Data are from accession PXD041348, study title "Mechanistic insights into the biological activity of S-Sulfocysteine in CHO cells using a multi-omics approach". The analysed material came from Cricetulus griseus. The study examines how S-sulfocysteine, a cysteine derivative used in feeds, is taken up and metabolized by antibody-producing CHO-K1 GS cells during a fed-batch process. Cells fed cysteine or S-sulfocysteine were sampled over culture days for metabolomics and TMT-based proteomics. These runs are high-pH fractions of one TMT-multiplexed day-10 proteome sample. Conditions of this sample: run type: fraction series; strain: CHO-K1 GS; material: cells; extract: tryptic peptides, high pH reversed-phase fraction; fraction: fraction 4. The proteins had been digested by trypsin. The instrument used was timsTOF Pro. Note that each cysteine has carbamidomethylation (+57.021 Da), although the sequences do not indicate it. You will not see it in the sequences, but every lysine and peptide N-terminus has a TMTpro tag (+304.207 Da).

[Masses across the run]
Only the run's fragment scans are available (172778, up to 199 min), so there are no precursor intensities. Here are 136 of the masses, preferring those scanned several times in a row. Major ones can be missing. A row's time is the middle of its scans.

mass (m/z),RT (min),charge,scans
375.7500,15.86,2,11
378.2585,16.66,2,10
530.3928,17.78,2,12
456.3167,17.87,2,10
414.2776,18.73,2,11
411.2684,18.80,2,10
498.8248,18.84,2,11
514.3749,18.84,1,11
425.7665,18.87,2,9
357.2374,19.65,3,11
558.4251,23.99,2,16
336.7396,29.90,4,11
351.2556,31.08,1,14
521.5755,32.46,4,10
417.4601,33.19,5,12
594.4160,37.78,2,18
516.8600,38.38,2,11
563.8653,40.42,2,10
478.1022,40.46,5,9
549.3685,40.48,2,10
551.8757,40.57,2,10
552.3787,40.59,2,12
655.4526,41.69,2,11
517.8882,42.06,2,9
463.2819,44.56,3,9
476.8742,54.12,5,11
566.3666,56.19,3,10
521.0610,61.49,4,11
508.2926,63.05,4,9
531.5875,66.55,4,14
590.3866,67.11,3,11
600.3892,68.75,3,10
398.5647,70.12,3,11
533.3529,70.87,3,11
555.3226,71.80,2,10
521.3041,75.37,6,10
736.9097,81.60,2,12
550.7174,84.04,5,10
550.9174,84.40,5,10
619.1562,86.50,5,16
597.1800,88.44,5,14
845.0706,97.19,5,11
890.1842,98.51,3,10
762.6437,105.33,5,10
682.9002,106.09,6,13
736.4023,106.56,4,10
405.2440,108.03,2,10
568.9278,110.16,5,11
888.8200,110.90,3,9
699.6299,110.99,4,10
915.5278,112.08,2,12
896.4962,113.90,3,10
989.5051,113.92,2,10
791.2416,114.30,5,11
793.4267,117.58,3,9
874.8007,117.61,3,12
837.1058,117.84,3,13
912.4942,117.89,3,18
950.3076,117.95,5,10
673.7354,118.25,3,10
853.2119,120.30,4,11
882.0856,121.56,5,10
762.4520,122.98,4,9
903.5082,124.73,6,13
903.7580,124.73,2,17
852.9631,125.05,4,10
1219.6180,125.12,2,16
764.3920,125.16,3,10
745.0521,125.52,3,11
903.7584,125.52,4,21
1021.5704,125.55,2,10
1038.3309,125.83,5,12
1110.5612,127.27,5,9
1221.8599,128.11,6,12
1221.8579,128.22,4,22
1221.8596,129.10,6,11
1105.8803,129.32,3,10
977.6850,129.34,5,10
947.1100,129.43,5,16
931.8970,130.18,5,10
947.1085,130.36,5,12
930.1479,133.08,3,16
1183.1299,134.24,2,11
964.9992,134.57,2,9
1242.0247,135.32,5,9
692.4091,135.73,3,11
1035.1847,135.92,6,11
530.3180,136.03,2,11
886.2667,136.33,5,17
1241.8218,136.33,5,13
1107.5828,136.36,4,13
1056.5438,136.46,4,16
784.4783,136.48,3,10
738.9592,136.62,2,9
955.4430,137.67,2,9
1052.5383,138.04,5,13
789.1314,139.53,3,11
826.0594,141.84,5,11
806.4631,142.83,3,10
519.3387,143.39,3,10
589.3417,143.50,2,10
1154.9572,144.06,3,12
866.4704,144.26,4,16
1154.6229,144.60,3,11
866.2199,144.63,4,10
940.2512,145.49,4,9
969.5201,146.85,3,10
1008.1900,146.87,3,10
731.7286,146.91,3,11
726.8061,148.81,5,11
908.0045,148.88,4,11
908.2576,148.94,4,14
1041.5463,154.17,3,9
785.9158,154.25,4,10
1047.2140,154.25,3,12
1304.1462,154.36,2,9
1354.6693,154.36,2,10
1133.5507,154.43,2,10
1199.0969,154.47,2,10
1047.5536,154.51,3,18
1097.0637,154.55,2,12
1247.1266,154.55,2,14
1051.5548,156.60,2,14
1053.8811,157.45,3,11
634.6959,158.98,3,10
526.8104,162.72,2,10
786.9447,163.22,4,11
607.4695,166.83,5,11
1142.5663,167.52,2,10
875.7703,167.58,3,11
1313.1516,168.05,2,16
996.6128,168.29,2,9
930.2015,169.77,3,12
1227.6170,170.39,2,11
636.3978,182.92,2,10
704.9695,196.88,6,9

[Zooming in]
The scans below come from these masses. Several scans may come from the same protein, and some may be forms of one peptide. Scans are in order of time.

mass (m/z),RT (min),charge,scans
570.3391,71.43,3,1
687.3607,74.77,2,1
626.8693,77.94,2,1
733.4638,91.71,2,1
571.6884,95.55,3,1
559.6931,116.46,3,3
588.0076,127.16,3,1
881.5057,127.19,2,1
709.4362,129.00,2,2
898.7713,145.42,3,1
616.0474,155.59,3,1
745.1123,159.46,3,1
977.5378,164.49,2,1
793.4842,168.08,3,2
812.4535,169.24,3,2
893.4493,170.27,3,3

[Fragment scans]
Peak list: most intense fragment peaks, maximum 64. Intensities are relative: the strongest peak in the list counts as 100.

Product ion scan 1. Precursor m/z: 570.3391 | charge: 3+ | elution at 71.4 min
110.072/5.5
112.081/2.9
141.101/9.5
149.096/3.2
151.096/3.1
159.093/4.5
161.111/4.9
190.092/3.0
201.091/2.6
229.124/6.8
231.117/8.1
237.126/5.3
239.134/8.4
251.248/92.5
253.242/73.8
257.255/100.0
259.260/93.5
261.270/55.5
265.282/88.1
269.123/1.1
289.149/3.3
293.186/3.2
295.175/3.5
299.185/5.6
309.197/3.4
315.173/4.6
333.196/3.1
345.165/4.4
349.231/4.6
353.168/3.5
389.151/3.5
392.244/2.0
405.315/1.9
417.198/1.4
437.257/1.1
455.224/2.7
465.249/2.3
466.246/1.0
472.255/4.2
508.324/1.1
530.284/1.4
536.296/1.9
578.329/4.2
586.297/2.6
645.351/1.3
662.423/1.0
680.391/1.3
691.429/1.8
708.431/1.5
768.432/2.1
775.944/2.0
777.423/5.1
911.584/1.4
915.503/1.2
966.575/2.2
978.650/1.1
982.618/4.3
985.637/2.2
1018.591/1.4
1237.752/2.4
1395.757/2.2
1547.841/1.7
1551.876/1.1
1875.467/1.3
Explained peaks: 472.255 y4 | 586.297 y5 +N | 1018.591 y6 +K | 465.249 b1 +C | 578.329 b2 +L | 1237.752 b5 +IKN | 455.224 y4-NH3 | 437.257 a1
Suggested sequence: CLIKNPAER
Posterior probability: 90%

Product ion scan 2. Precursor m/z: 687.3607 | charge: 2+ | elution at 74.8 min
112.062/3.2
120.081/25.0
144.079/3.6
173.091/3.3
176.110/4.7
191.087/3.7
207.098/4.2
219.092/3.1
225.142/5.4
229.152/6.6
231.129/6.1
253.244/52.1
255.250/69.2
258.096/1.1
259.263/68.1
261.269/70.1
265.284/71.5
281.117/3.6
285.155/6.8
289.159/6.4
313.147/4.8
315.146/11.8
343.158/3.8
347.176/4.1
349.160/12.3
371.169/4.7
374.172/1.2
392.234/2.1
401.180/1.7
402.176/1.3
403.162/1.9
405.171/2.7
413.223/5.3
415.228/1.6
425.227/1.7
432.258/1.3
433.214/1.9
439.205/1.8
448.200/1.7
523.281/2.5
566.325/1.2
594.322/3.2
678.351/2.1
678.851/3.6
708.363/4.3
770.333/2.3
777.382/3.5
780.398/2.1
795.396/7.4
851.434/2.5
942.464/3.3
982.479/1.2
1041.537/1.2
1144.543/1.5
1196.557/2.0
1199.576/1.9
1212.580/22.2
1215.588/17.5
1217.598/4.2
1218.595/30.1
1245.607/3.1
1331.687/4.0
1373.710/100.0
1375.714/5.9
Explained peaks: 432.258 y4 | 780.398 y7 +NSF | 851.434 y8 +A | 982.479 y9 +M | 523.281 b2 +SM | 594.322 b3 +A | 708.363 b4 +N | 795.396 b5 +S | 942.464 b6 +F | 1041.537 b7 +V | 415.228 y4-NH3 | 777.382 b5-H2O | 566.325 a3 | 678.351 parent-H2O(2+) | 678.851 parent-NH3(2+) | 1373.710 parent | 120.081 immonium F
Suggested sequence: SMANSFVGTR
Posterior probability: 90%

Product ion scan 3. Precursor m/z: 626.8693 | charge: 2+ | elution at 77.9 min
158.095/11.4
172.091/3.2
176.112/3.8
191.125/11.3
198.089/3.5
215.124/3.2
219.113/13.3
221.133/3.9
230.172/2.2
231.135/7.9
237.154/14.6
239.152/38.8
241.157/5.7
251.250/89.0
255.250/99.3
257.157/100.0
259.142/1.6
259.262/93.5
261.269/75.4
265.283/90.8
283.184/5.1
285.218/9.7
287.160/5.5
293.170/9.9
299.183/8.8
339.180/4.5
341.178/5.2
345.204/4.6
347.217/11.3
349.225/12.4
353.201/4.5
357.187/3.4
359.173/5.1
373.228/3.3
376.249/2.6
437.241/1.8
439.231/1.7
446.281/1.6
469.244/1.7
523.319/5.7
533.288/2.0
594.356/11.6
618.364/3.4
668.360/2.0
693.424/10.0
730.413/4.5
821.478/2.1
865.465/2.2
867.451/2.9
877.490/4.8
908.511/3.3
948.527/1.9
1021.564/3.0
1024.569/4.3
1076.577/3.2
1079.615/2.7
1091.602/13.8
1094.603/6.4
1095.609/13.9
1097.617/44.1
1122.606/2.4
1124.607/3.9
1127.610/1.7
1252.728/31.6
Explained peaks: 730.413 y7 | 877.490 y8 +F | 376.249 b1 +A | 523.319 b2 +F | 594.356 b3 +A | 693.424 b4 +V | 821.478 b5 +Q | 908.511 b6 +S | 158.095 y1-NH3 | 257.157 y2-NH3 | 618.364 parent-NH3(2+) | 1252.728 parent
Suggested sequence: AFAVQSAVR
Posterior probability: 99%

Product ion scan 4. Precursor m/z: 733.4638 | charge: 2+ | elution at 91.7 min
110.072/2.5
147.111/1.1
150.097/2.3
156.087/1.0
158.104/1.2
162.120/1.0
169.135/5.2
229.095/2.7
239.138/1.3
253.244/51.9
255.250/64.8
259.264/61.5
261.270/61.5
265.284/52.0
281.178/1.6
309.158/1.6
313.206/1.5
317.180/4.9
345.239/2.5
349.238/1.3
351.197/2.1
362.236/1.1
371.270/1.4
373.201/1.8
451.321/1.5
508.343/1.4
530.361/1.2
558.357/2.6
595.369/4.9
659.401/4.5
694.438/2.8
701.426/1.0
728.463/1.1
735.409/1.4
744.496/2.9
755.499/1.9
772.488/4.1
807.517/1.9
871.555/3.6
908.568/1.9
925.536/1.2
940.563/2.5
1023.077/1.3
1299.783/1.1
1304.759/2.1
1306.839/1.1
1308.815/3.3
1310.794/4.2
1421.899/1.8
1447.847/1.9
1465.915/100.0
Explained peaks: 451.321 y1 +K | 508.343 y2 +G | 595.369 y3 +S | 694.438 y4 +V | 807.517 y5 +I | 908.568 y6 +T | 362.236 b1 +G | 558.357 b3 +PV | 659.401 b4 +T | 772.488 b5 +I | 871.555 b6 +V | 940.563 b7-H2O | 530.361 a3 | 744.496 a5 | 1465.915 parent
Suggested sequence: GPVTIVSGK
Posterior probability: 90%

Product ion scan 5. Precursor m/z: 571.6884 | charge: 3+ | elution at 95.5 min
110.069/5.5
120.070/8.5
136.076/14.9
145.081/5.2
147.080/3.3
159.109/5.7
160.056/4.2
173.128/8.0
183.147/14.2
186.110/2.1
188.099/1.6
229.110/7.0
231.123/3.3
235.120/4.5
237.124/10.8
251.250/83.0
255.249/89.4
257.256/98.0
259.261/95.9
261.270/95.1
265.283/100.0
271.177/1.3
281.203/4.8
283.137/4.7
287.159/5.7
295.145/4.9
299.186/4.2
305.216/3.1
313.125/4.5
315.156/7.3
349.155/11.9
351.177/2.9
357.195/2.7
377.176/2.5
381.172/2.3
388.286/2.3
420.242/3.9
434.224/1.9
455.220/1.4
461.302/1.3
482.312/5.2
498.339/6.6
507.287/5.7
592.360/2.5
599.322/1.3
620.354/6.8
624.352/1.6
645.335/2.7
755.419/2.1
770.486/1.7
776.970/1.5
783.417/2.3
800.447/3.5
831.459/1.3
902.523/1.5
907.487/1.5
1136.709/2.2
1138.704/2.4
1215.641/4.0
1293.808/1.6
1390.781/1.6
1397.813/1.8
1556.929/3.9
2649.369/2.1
Explained peaks: 498.339 y4 | 1293.808 y8 | 420.242 b1 +D | 620.354 b3 +SL | 783.417 b4 +Y | 271.177 y2-NH3 | 592.360 a3 | 755.419 a4 | 136.076 immonium Y
Suggested sequence: DSLYKPILR
Posterior probability: 90%

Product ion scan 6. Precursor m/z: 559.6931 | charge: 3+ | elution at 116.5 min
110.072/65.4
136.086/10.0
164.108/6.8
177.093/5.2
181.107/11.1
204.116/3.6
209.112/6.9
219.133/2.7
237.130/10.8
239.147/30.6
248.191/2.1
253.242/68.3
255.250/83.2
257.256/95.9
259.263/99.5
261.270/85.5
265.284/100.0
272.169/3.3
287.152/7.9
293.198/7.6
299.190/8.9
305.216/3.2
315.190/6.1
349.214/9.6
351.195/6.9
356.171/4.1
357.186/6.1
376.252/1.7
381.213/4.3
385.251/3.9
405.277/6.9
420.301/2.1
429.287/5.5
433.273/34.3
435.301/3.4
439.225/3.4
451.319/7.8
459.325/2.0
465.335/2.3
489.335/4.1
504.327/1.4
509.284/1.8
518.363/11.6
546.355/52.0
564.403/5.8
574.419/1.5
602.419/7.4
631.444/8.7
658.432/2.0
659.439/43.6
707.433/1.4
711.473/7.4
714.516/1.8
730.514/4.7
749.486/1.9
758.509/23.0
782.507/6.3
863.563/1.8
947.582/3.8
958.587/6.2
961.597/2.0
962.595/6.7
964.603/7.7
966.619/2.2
Explained peaks: 451.319 y1 +K | 564.403 y2 +I | 711.473 y3 +F | 782.507 y4 +A | 433.273 b1 +Q | 546.355 b2 +L | 659.439 b3 +L | 758.509 b4 +V | 405.277 a1 | 518.363 a2 | 631.444 a3 | 730.514 a4 | 356.171 HAF internal | 110.072 immonium H | 305.216 cleaved tag
Suggested sequence: QLLVHAFIK
Posterior probability: 99%

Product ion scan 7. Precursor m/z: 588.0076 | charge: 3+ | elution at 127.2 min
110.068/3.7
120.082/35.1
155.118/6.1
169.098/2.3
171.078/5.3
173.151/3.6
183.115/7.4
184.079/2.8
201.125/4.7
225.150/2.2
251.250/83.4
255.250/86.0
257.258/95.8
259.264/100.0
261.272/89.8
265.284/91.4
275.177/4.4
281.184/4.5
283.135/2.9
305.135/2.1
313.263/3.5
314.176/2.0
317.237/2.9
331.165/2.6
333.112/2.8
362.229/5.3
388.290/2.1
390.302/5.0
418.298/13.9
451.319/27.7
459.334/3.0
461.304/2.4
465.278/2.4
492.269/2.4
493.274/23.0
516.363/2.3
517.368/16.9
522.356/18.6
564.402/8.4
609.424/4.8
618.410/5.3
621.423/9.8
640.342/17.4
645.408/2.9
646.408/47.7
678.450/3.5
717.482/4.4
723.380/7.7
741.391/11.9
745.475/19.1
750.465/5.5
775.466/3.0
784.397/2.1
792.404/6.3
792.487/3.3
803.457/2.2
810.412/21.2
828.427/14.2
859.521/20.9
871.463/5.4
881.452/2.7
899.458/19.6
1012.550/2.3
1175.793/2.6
Explained peaks: 451.319 y1 +K | 522.356 y2 +A | 621.423 y3 +V | 750.465 y4 +E | 362.229 b1 +G | 493.274 b2 +M | 640.342 b3 +F | 741.391 b4 +T | 828.427 b5 +S | 899.458 b6 +A | 1012.550 b7 +L | 723.380 b4-H2O | 810.412 b5-H2O | 881.452 b6-H2O | 465.278 a2 | 871.463 a6 | 120.082 immonium F
Suggested sequence: GMFTSALEVAK
Posterior probability: 99%
Likely interfering peptide: LVEVNLNNIK/3 at m/z 588.70, with 517.368 b2 | 564.402 y2 | 646.408 b3 | 745.475 b4 | 792.487 y4 | 859.521 b5

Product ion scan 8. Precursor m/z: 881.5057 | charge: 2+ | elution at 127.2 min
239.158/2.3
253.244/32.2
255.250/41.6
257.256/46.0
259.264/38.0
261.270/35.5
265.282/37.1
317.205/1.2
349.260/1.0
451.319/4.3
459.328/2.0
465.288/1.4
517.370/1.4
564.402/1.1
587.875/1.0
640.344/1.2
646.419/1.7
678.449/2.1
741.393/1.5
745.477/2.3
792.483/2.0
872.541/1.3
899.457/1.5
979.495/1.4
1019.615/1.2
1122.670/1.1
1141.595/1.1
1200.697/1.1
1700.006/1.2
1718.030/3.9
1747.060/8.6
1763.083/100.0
Same neutral mass as scan 7, at another charge and at about the same time. Shared peaks include that scan's b3, b4, b6 and y1.
Explained peaks: 451.319 y1 +K | 1122.670 y8 | 640.344 b3 +GMF | 741.393 b4 +T | 899.457 b6 +SA | 1141.595 b8 +LE
Suggested sequence: GMFTSALEVAK
Posterior probability: 90%

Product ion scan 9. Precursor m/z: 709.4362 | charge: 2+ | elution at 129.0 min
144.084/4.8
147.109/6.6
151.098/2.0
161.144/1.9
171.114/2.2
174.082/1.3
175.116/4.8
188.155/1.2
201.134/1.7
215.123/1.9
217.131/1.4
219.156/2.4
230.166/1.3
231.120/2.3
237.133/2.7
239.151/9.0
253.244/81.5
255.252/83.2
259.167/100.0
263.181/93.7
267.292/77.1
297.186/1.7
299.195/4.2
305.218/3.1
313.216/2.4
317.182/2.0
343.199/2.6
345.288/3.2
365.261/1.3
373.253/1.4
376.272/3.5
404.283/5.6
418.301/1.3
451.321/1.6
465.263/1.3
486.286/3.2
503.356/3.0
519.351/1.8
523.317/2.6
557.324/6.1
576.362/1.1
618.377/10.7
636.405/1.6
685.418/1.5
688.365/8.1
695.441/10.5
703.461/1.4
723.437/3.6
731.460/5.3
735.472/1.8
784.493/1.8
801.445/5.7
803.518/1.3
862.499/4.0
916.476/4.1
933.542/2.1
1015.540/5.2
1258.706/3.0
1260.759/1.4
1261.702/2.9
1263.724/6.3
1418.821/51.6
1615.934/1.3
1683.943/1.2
Explained peaks: 451.321 y1 +K | 695.441 y3 +PF | 418.301 b1 +L | 519.351 b2 +T | 576.362 b3 +G | 723.437 b4 +F
Suggested sequence: LTGFPFK
Posterior probability: 90%

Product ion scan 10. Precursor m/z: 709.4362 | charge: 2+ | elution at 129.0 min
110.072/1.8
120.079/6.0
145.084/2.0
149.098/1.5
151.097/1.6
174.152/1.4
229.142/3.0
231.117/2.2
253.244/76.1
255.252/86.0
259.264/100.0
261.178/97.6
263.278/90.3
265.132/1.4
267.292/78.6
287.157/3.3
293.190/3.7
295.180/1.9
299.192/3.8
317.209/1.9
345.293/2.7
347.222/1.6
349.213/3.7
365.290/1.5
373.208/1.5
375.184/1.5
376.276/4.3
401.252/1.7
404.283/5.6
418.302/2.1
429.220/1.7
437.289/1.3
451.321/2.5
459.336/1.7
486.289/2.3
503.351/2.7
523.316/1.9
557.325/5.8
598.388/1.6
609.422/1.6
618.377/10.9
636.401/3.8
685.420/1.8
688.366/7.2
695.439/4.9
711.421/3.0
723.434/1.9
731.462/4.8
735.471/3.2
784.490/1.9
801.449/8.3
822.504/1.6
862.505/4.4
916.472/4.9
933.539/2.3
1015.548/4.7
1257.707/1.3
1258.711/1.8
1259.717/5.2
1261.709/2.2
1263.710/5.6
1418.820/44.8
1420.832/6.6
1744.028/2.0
The same precursor as scan 9 and at about the same time. Recurring here: that scan's b1, b4, y1 and y3.
Explained peaks: 451.321 y1 +K | 598.388 y2 +F | 695.439 y3 +P | 418.302 b1 +L | 723.434 b4 +TGF | 120.079 immonium F
Suggested sequence: LTGFPFK
Posterior probability: 90%

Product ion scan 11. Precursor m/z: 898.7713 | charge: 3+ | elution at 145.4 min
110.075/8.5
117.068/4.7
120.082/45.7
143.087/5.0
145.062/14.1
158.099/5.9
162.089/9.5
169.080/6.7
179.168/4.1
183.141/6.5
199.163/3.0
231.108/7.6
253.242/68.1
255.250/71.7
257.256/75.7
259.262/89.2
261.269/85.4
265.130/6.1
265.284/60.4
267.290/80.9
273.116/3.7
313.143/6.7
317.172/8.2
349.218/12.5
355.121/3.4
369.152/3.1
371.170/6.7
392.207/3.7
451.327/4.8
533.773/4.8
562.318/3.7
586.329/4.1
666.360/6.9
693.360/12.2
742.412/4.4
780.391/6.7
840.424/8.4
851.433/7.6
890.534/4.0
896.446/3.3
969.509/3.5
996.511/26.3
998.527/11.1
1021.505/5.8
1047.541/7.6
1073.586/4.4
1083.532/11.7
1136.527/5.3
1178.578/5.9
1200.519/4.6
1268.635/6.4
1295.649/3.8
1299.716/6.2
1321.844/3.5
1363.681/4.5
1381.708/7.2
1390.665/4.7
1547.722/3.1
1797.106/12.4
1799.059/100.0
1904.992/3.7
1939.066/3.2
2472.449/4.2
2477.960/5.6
Explained peaks: 666.360 y6 | 780.391 y7 +N | 851.433 y8 +A | 1200.519 y11 +DSM[Oxidation] | 693.360 b3 +LCD | 840.424 b4 +F | 996.511 b6 +GV | 1083.532 b7 +S | 1268.635 b9 +GQ | 1381.708 b10 +L | 1021.505 y10-CH4SO | 1136.527 y11-CH4SO | 1363.681 b10-H2O | 120.082 immonium F
Suggested sequence: LCDFGVSGQLIDSM[Oxidation]ANSFVGTR
Posterior probability: 90%

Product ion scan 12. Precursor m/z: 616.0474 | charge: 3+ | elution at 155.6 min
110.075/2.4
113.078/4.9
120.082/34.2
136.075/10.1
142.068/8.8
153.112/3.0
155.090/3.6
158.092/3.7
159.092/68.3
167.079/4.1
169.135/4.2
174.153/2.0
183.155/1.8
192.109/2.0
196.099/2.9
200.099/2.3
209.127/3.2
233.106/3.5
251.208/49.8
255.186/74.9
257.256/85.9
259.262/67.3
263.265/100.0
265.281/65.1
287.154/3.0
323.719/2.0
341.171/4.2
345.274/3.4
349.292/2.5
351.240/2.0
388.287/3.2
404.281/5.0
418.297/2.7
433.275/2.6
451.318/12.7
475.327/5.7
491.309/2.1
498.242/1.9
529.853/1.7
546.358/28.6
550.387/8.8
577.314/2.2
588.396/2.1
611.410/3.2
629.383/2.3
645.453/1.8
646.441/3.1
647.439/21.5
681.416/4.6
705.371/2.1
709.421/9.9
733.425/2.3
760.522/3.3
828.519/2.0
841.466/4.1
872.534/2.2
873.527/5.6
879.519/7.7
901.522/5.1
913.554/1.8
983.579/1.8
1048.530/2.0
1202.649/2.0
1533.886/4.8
Explained peaks: 451.318 y1 +K | 550.387 y2 +V | 647.439 y3 +P | 760.522 y4 +L | 404.281 b1 +V | 546.358 b3 +AA | 159.092 immonium W
Suggested sequence: VAAAPWWLPVK
Posterior probability: 85%

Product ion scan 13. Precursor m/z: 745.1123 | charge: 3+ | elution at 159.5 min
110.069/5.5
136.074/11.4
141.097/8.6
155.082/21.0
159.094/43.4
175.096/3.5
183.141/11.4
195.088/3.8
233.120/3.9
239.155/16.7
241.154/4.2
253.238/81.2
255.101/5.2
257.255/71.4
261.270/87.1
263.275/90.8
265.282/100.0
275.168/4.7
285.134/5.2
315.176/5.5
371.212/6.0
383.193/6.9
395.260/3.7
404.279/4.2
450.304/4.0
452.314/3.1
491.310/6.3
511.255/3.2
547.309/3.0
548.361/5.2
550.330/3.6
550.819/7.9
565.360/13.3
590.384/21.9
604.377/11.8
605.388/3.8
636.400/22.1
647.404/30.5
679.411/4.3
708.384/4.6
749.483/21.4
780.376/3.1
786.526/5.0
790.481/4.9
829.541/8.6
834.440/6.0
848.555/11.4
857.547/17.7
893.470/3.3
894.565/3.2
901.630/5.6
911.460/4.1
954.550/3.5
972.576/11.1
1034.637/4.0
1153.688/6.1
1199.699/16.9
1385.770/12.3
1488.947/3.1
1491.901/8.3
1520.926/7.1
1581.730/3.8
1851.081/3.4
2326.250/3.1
Explained peaks: 565.360 y2 +NK | 636.400 y3 +A | 749.483 y4 +I | 848.555 y5 +V | 1034.637 y6 +W | 404.279 b1 +V | 491.310 b2 +S | 590.384 b3 +V | 647.404 b4 +G | 857.547 b6 +PL | 972.576 b7 +D | 1199.699 b9 +QV | 1385.770 b10 +W | 954.550 b7-H2O | 829.541 a6 | 383.193 GPLD internal | 159.094 immonium W
Suggested sequence: VSVGPLDQVWVIANK
Posterior probability: 99%

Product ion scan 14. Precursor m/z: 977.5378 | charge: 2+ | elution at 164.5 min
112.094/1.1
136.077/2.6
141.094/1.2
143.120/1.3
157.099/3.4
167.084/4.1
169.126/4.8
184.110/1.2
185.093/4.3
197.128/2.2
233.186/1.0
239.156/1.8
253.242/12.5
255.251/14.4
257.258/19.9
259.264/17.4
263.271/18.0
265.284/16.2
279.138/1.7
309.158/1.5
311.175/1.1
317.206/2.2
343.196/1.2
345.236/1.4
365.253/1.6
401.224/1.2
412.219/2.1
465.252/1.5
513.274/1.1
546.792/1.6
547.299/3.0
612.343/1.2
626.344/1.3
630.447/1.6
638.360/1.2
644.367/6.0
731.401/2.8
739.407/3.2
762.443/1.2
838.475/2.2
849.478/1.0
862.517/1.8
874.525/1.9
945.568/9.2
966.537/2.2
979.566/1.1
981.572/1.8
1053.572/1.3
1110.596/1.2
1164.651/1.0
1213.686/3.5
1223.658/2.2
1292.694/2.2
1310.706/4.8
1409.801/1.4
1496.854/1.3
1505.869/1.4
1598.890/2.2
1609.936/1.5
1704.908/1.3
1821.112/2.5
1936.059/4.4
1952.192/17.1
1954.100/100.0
Explained peaks: 547.299 y5 | 644.367 y6 +P | 731.401 y7 +S | 638.360 b2 +WF | 739.407 b3 +T | 838.475 b4 +V | 966.537 b5 +Q | 1053.572 b6 +S | 1110.596 b7 +G | 1223.658 b8 +L | 1310.706 b9 +S | 343.196 y3-H2O | 626.344 y6-H2O | 1292.694 b9-H2O | 1704.908 b13-NH3
Suggested sequence: WFTVQSGLSPSVQTL
Posterior probability: 90%

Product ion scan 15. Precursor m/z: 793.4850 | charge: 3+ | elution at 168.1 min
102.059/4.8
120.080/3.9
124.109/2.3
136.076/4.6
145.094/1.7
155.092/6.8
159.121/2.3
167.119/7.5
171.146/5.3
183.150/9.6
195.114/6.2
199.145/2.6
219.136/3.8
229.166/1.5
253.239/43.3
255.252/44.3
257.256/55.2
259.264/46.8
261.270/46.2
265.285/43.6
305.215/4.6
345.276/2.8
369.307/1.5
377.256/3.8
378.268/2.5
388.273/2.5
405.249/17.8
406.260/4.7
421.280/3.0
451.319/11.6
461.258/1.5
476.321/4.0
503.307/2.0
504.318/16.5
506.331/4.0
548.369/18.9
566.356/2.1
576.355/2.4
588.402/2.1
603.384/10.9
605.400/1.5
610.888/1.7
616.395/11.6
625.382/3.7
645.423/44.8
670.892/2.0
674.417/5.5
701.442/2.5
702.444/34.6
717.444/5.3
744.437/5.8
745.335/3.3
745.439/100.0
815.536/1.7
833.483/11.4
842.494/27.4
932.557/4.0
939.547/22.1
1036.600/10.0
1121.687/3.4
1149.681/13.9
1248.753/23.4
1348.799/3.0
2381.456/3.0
Explained peaks: 451.319 y1 +K | 548.369 y2 +P | 645.423 y3 +P | 702.444 y4 +G | 833.483 y5 +M | 932.557 y6 +V | 406.260 b1 +T | 503.307 b2 +P | 616.395 b3 +L | 745.439 b4 +E | 842.494 b5 +P | 939.547 b6 +P | 1036.600 b7 +P | 1149.681 b8 +I | 1248.753 b9 +V | 378.268 a1 | 588.402 a3 | 717.444 a4 | 1121.687 a8 | 167.119 PP-CO internal | 195.114 PP internal | 199.145 VV internal | 405.249 PPPI internal | 504.318 PPPIV internal | 506.331 PPIVV internal | 603.384 PPPIVV internal | 605.400 PPIVVV internal | 305.215 cleaved tag
Suggested sequence: TPLEPPPIVVVVMGPPK
Posterior probability: 99%

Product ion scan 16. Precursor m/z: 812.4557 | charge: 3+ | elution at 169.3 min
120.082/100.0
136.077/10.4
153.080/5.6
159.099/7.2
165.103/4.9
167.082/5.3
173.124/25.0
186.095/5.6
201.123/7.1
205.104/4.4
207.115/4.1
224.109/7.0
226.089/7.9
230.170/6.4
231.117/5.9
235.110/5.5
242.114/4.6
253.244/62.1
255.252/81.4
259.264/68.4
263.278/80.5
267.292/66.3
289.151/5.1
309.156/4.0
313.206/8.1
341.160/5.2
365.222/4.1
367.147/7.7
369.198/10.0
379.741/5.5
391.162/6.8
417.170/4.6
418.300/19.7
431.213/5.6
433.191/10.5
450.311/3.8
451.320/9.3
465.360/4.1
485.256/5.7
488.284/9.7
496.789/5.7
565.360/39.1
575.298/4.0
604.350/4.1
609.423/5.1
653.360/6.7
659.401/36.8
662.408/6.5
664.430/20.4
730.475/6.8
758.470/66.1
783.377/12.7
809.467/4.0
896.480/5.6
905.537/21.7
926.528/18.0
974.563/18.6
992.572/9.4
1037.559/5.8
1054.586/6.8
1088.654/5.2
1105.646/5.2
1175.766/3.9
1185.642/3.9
Explained peaks: 451.320 y1 +K | 565.360 y2 +N | 664.430 y3 +V | 926.528 y5 +DF | 1054.586 y6 +Q | 418.300 b1 +L | 659.401 b4 +PSG | 758.470 b5 +V | 905.537 b6 +F | 992.572 b7 +S | 1105.646 b8 +L | 1037.559 y6-NH3 | 974.563 b7-H2O | 730.475 a5 | 242.114 PSG internal | 391.162 FQD internal | 120.082 immonium F
Suggested sequence: LPSGVFSLEFQDFVNK
Posterior probability: 99%

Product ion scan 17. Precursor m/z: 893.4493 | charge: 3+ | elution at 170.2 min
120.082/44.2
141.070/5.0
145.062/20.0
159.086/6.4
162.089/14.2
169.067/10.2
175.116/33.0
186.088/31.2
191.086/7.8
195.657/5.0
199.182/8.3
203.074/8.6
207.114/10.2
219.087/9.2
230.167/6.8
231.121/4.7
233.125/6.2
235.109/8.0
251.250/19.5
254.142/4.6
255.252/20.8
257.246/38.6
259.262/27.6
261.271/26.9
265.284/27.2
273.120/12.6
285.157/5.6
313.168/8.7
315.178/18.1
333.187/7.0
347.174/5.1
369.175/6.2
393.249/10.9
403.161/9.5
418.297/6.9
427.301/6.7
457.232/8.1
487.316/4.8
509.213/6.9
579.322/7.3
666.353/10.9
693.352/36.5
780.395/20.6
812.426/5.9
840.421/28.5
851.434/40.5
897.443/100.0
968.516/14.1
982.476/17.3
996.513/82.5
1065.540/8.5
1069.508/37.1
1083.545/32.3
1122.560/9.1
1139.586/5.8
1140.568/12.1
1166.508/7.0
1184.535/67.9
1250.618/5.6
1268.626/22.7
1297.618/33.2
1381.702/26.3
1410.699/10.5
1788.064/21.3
Relative to scan 11, this peptide measures about 15.97 Da lighter. The peaks in common include that scan's b4, b6, b7, b9, b10, y6, y7 and y8. Shifted by that mass: scan 11's y11 to 1184.535.
Explained peaks: 175.116 y1 +R | 333.187 y3 +GT | 579.322 y5 +FV | 666.353 y6 +S | 780.395 y7 +N | 851.434 y8 +A | 982.476 y9 +M | 1069.508 y10 +S | 1184.535 y11 +D | 1297.618 y12 +I | 1410.699 y13 +L | 418.297 b1 +L | 693.352 b3 +CD | 840.421 b4 +F | 897.443 b5 +G | 996.513 b6 +V | 1083.545 b7 +S | 1140.568 b8 +G | 1268.626 b9 +Q | 1381.702 b10 +L | 315.178 y3-H2O | 1166.508 y11-H2O | 1065.540 b7-H2O | 1122.560 b8-H2O | 1250.618 b9-H2O | 812.426 a4 | 968.516 a6 | 145.062 SG internal | 186.088 GQ internal | 207.114 SF-CO internal | 235.109 SF internal | 273.120 SGQ internal | 120.082 immonium F
Suggested sequence: LCDFGVSGQLIDSMANSFVGTR
Posterior probability: 99%

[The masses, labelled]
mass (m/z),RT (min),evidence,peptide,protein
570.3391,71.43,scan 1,CLIKNPAER,MAP2K1
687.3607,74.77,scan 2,SMANSFVGTR,MAP2K1
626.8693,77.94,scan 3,AFAVQSAVR,Bms1
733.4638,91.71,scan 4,GPVTIVSGK,Bms1
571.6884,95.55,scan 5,DSLYKPILR,Bms1
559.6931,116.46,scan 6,QLLVHAFIK,MAP2K1
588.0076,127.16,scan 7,GMFTSALEVAK,Bms1
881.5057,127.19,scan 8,GMFTSALEVAK,Bms1
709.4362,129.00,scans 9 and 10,LTGFPFK,Bms1
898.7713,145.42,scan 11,LCDFGVSGQLIDSM[Oxidation]ANSFVGTR,MAP2K1
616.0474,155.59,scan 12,VAAAPWWLPVK,Sumf1
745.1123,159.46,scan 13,VSVGPLDQVWVIANK,Tecpr1
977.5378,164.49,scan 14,WFTVQSGLSPSVQTL,Tecpr1
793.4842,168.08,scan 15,TPLEPPPIVVVVMGPPK,Bms1
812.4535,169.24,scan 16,LPSGVFSLEFQDFVNK,MAP2K1
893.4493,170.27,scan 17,LCDFGVSGQLIDSMANSFVGTR,MAP2K1

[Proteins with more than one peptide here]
- Scans 1, 2, 6, 11, 16 and 17: 5 peptides of Dual specificity mitogen-activated protein kinase kinase 1 (MAP2K1, Q63980). These scans cover residues 206-227, 325-349 and 354-362 of its 393 residues.
- Scans 3, 4, 5, 7, 8, 9, 10 and 15: 6 peptides of BMS1, ribosome biogenesis factor (Bms1, G3HKS8). These scans cover residues 44-52, 76-92, 116-124, 1025-1031, 1041-1051 and 1144-1152 of its 1276 residues.
- Scans 13 and 14: 2 peptides of Tectonin beta-propeller repeat-containing protein 1 (Tecpr1, A0A9J7FWV9). These scans cover residues 557-571 and 1092-1106 of its 1172 residues.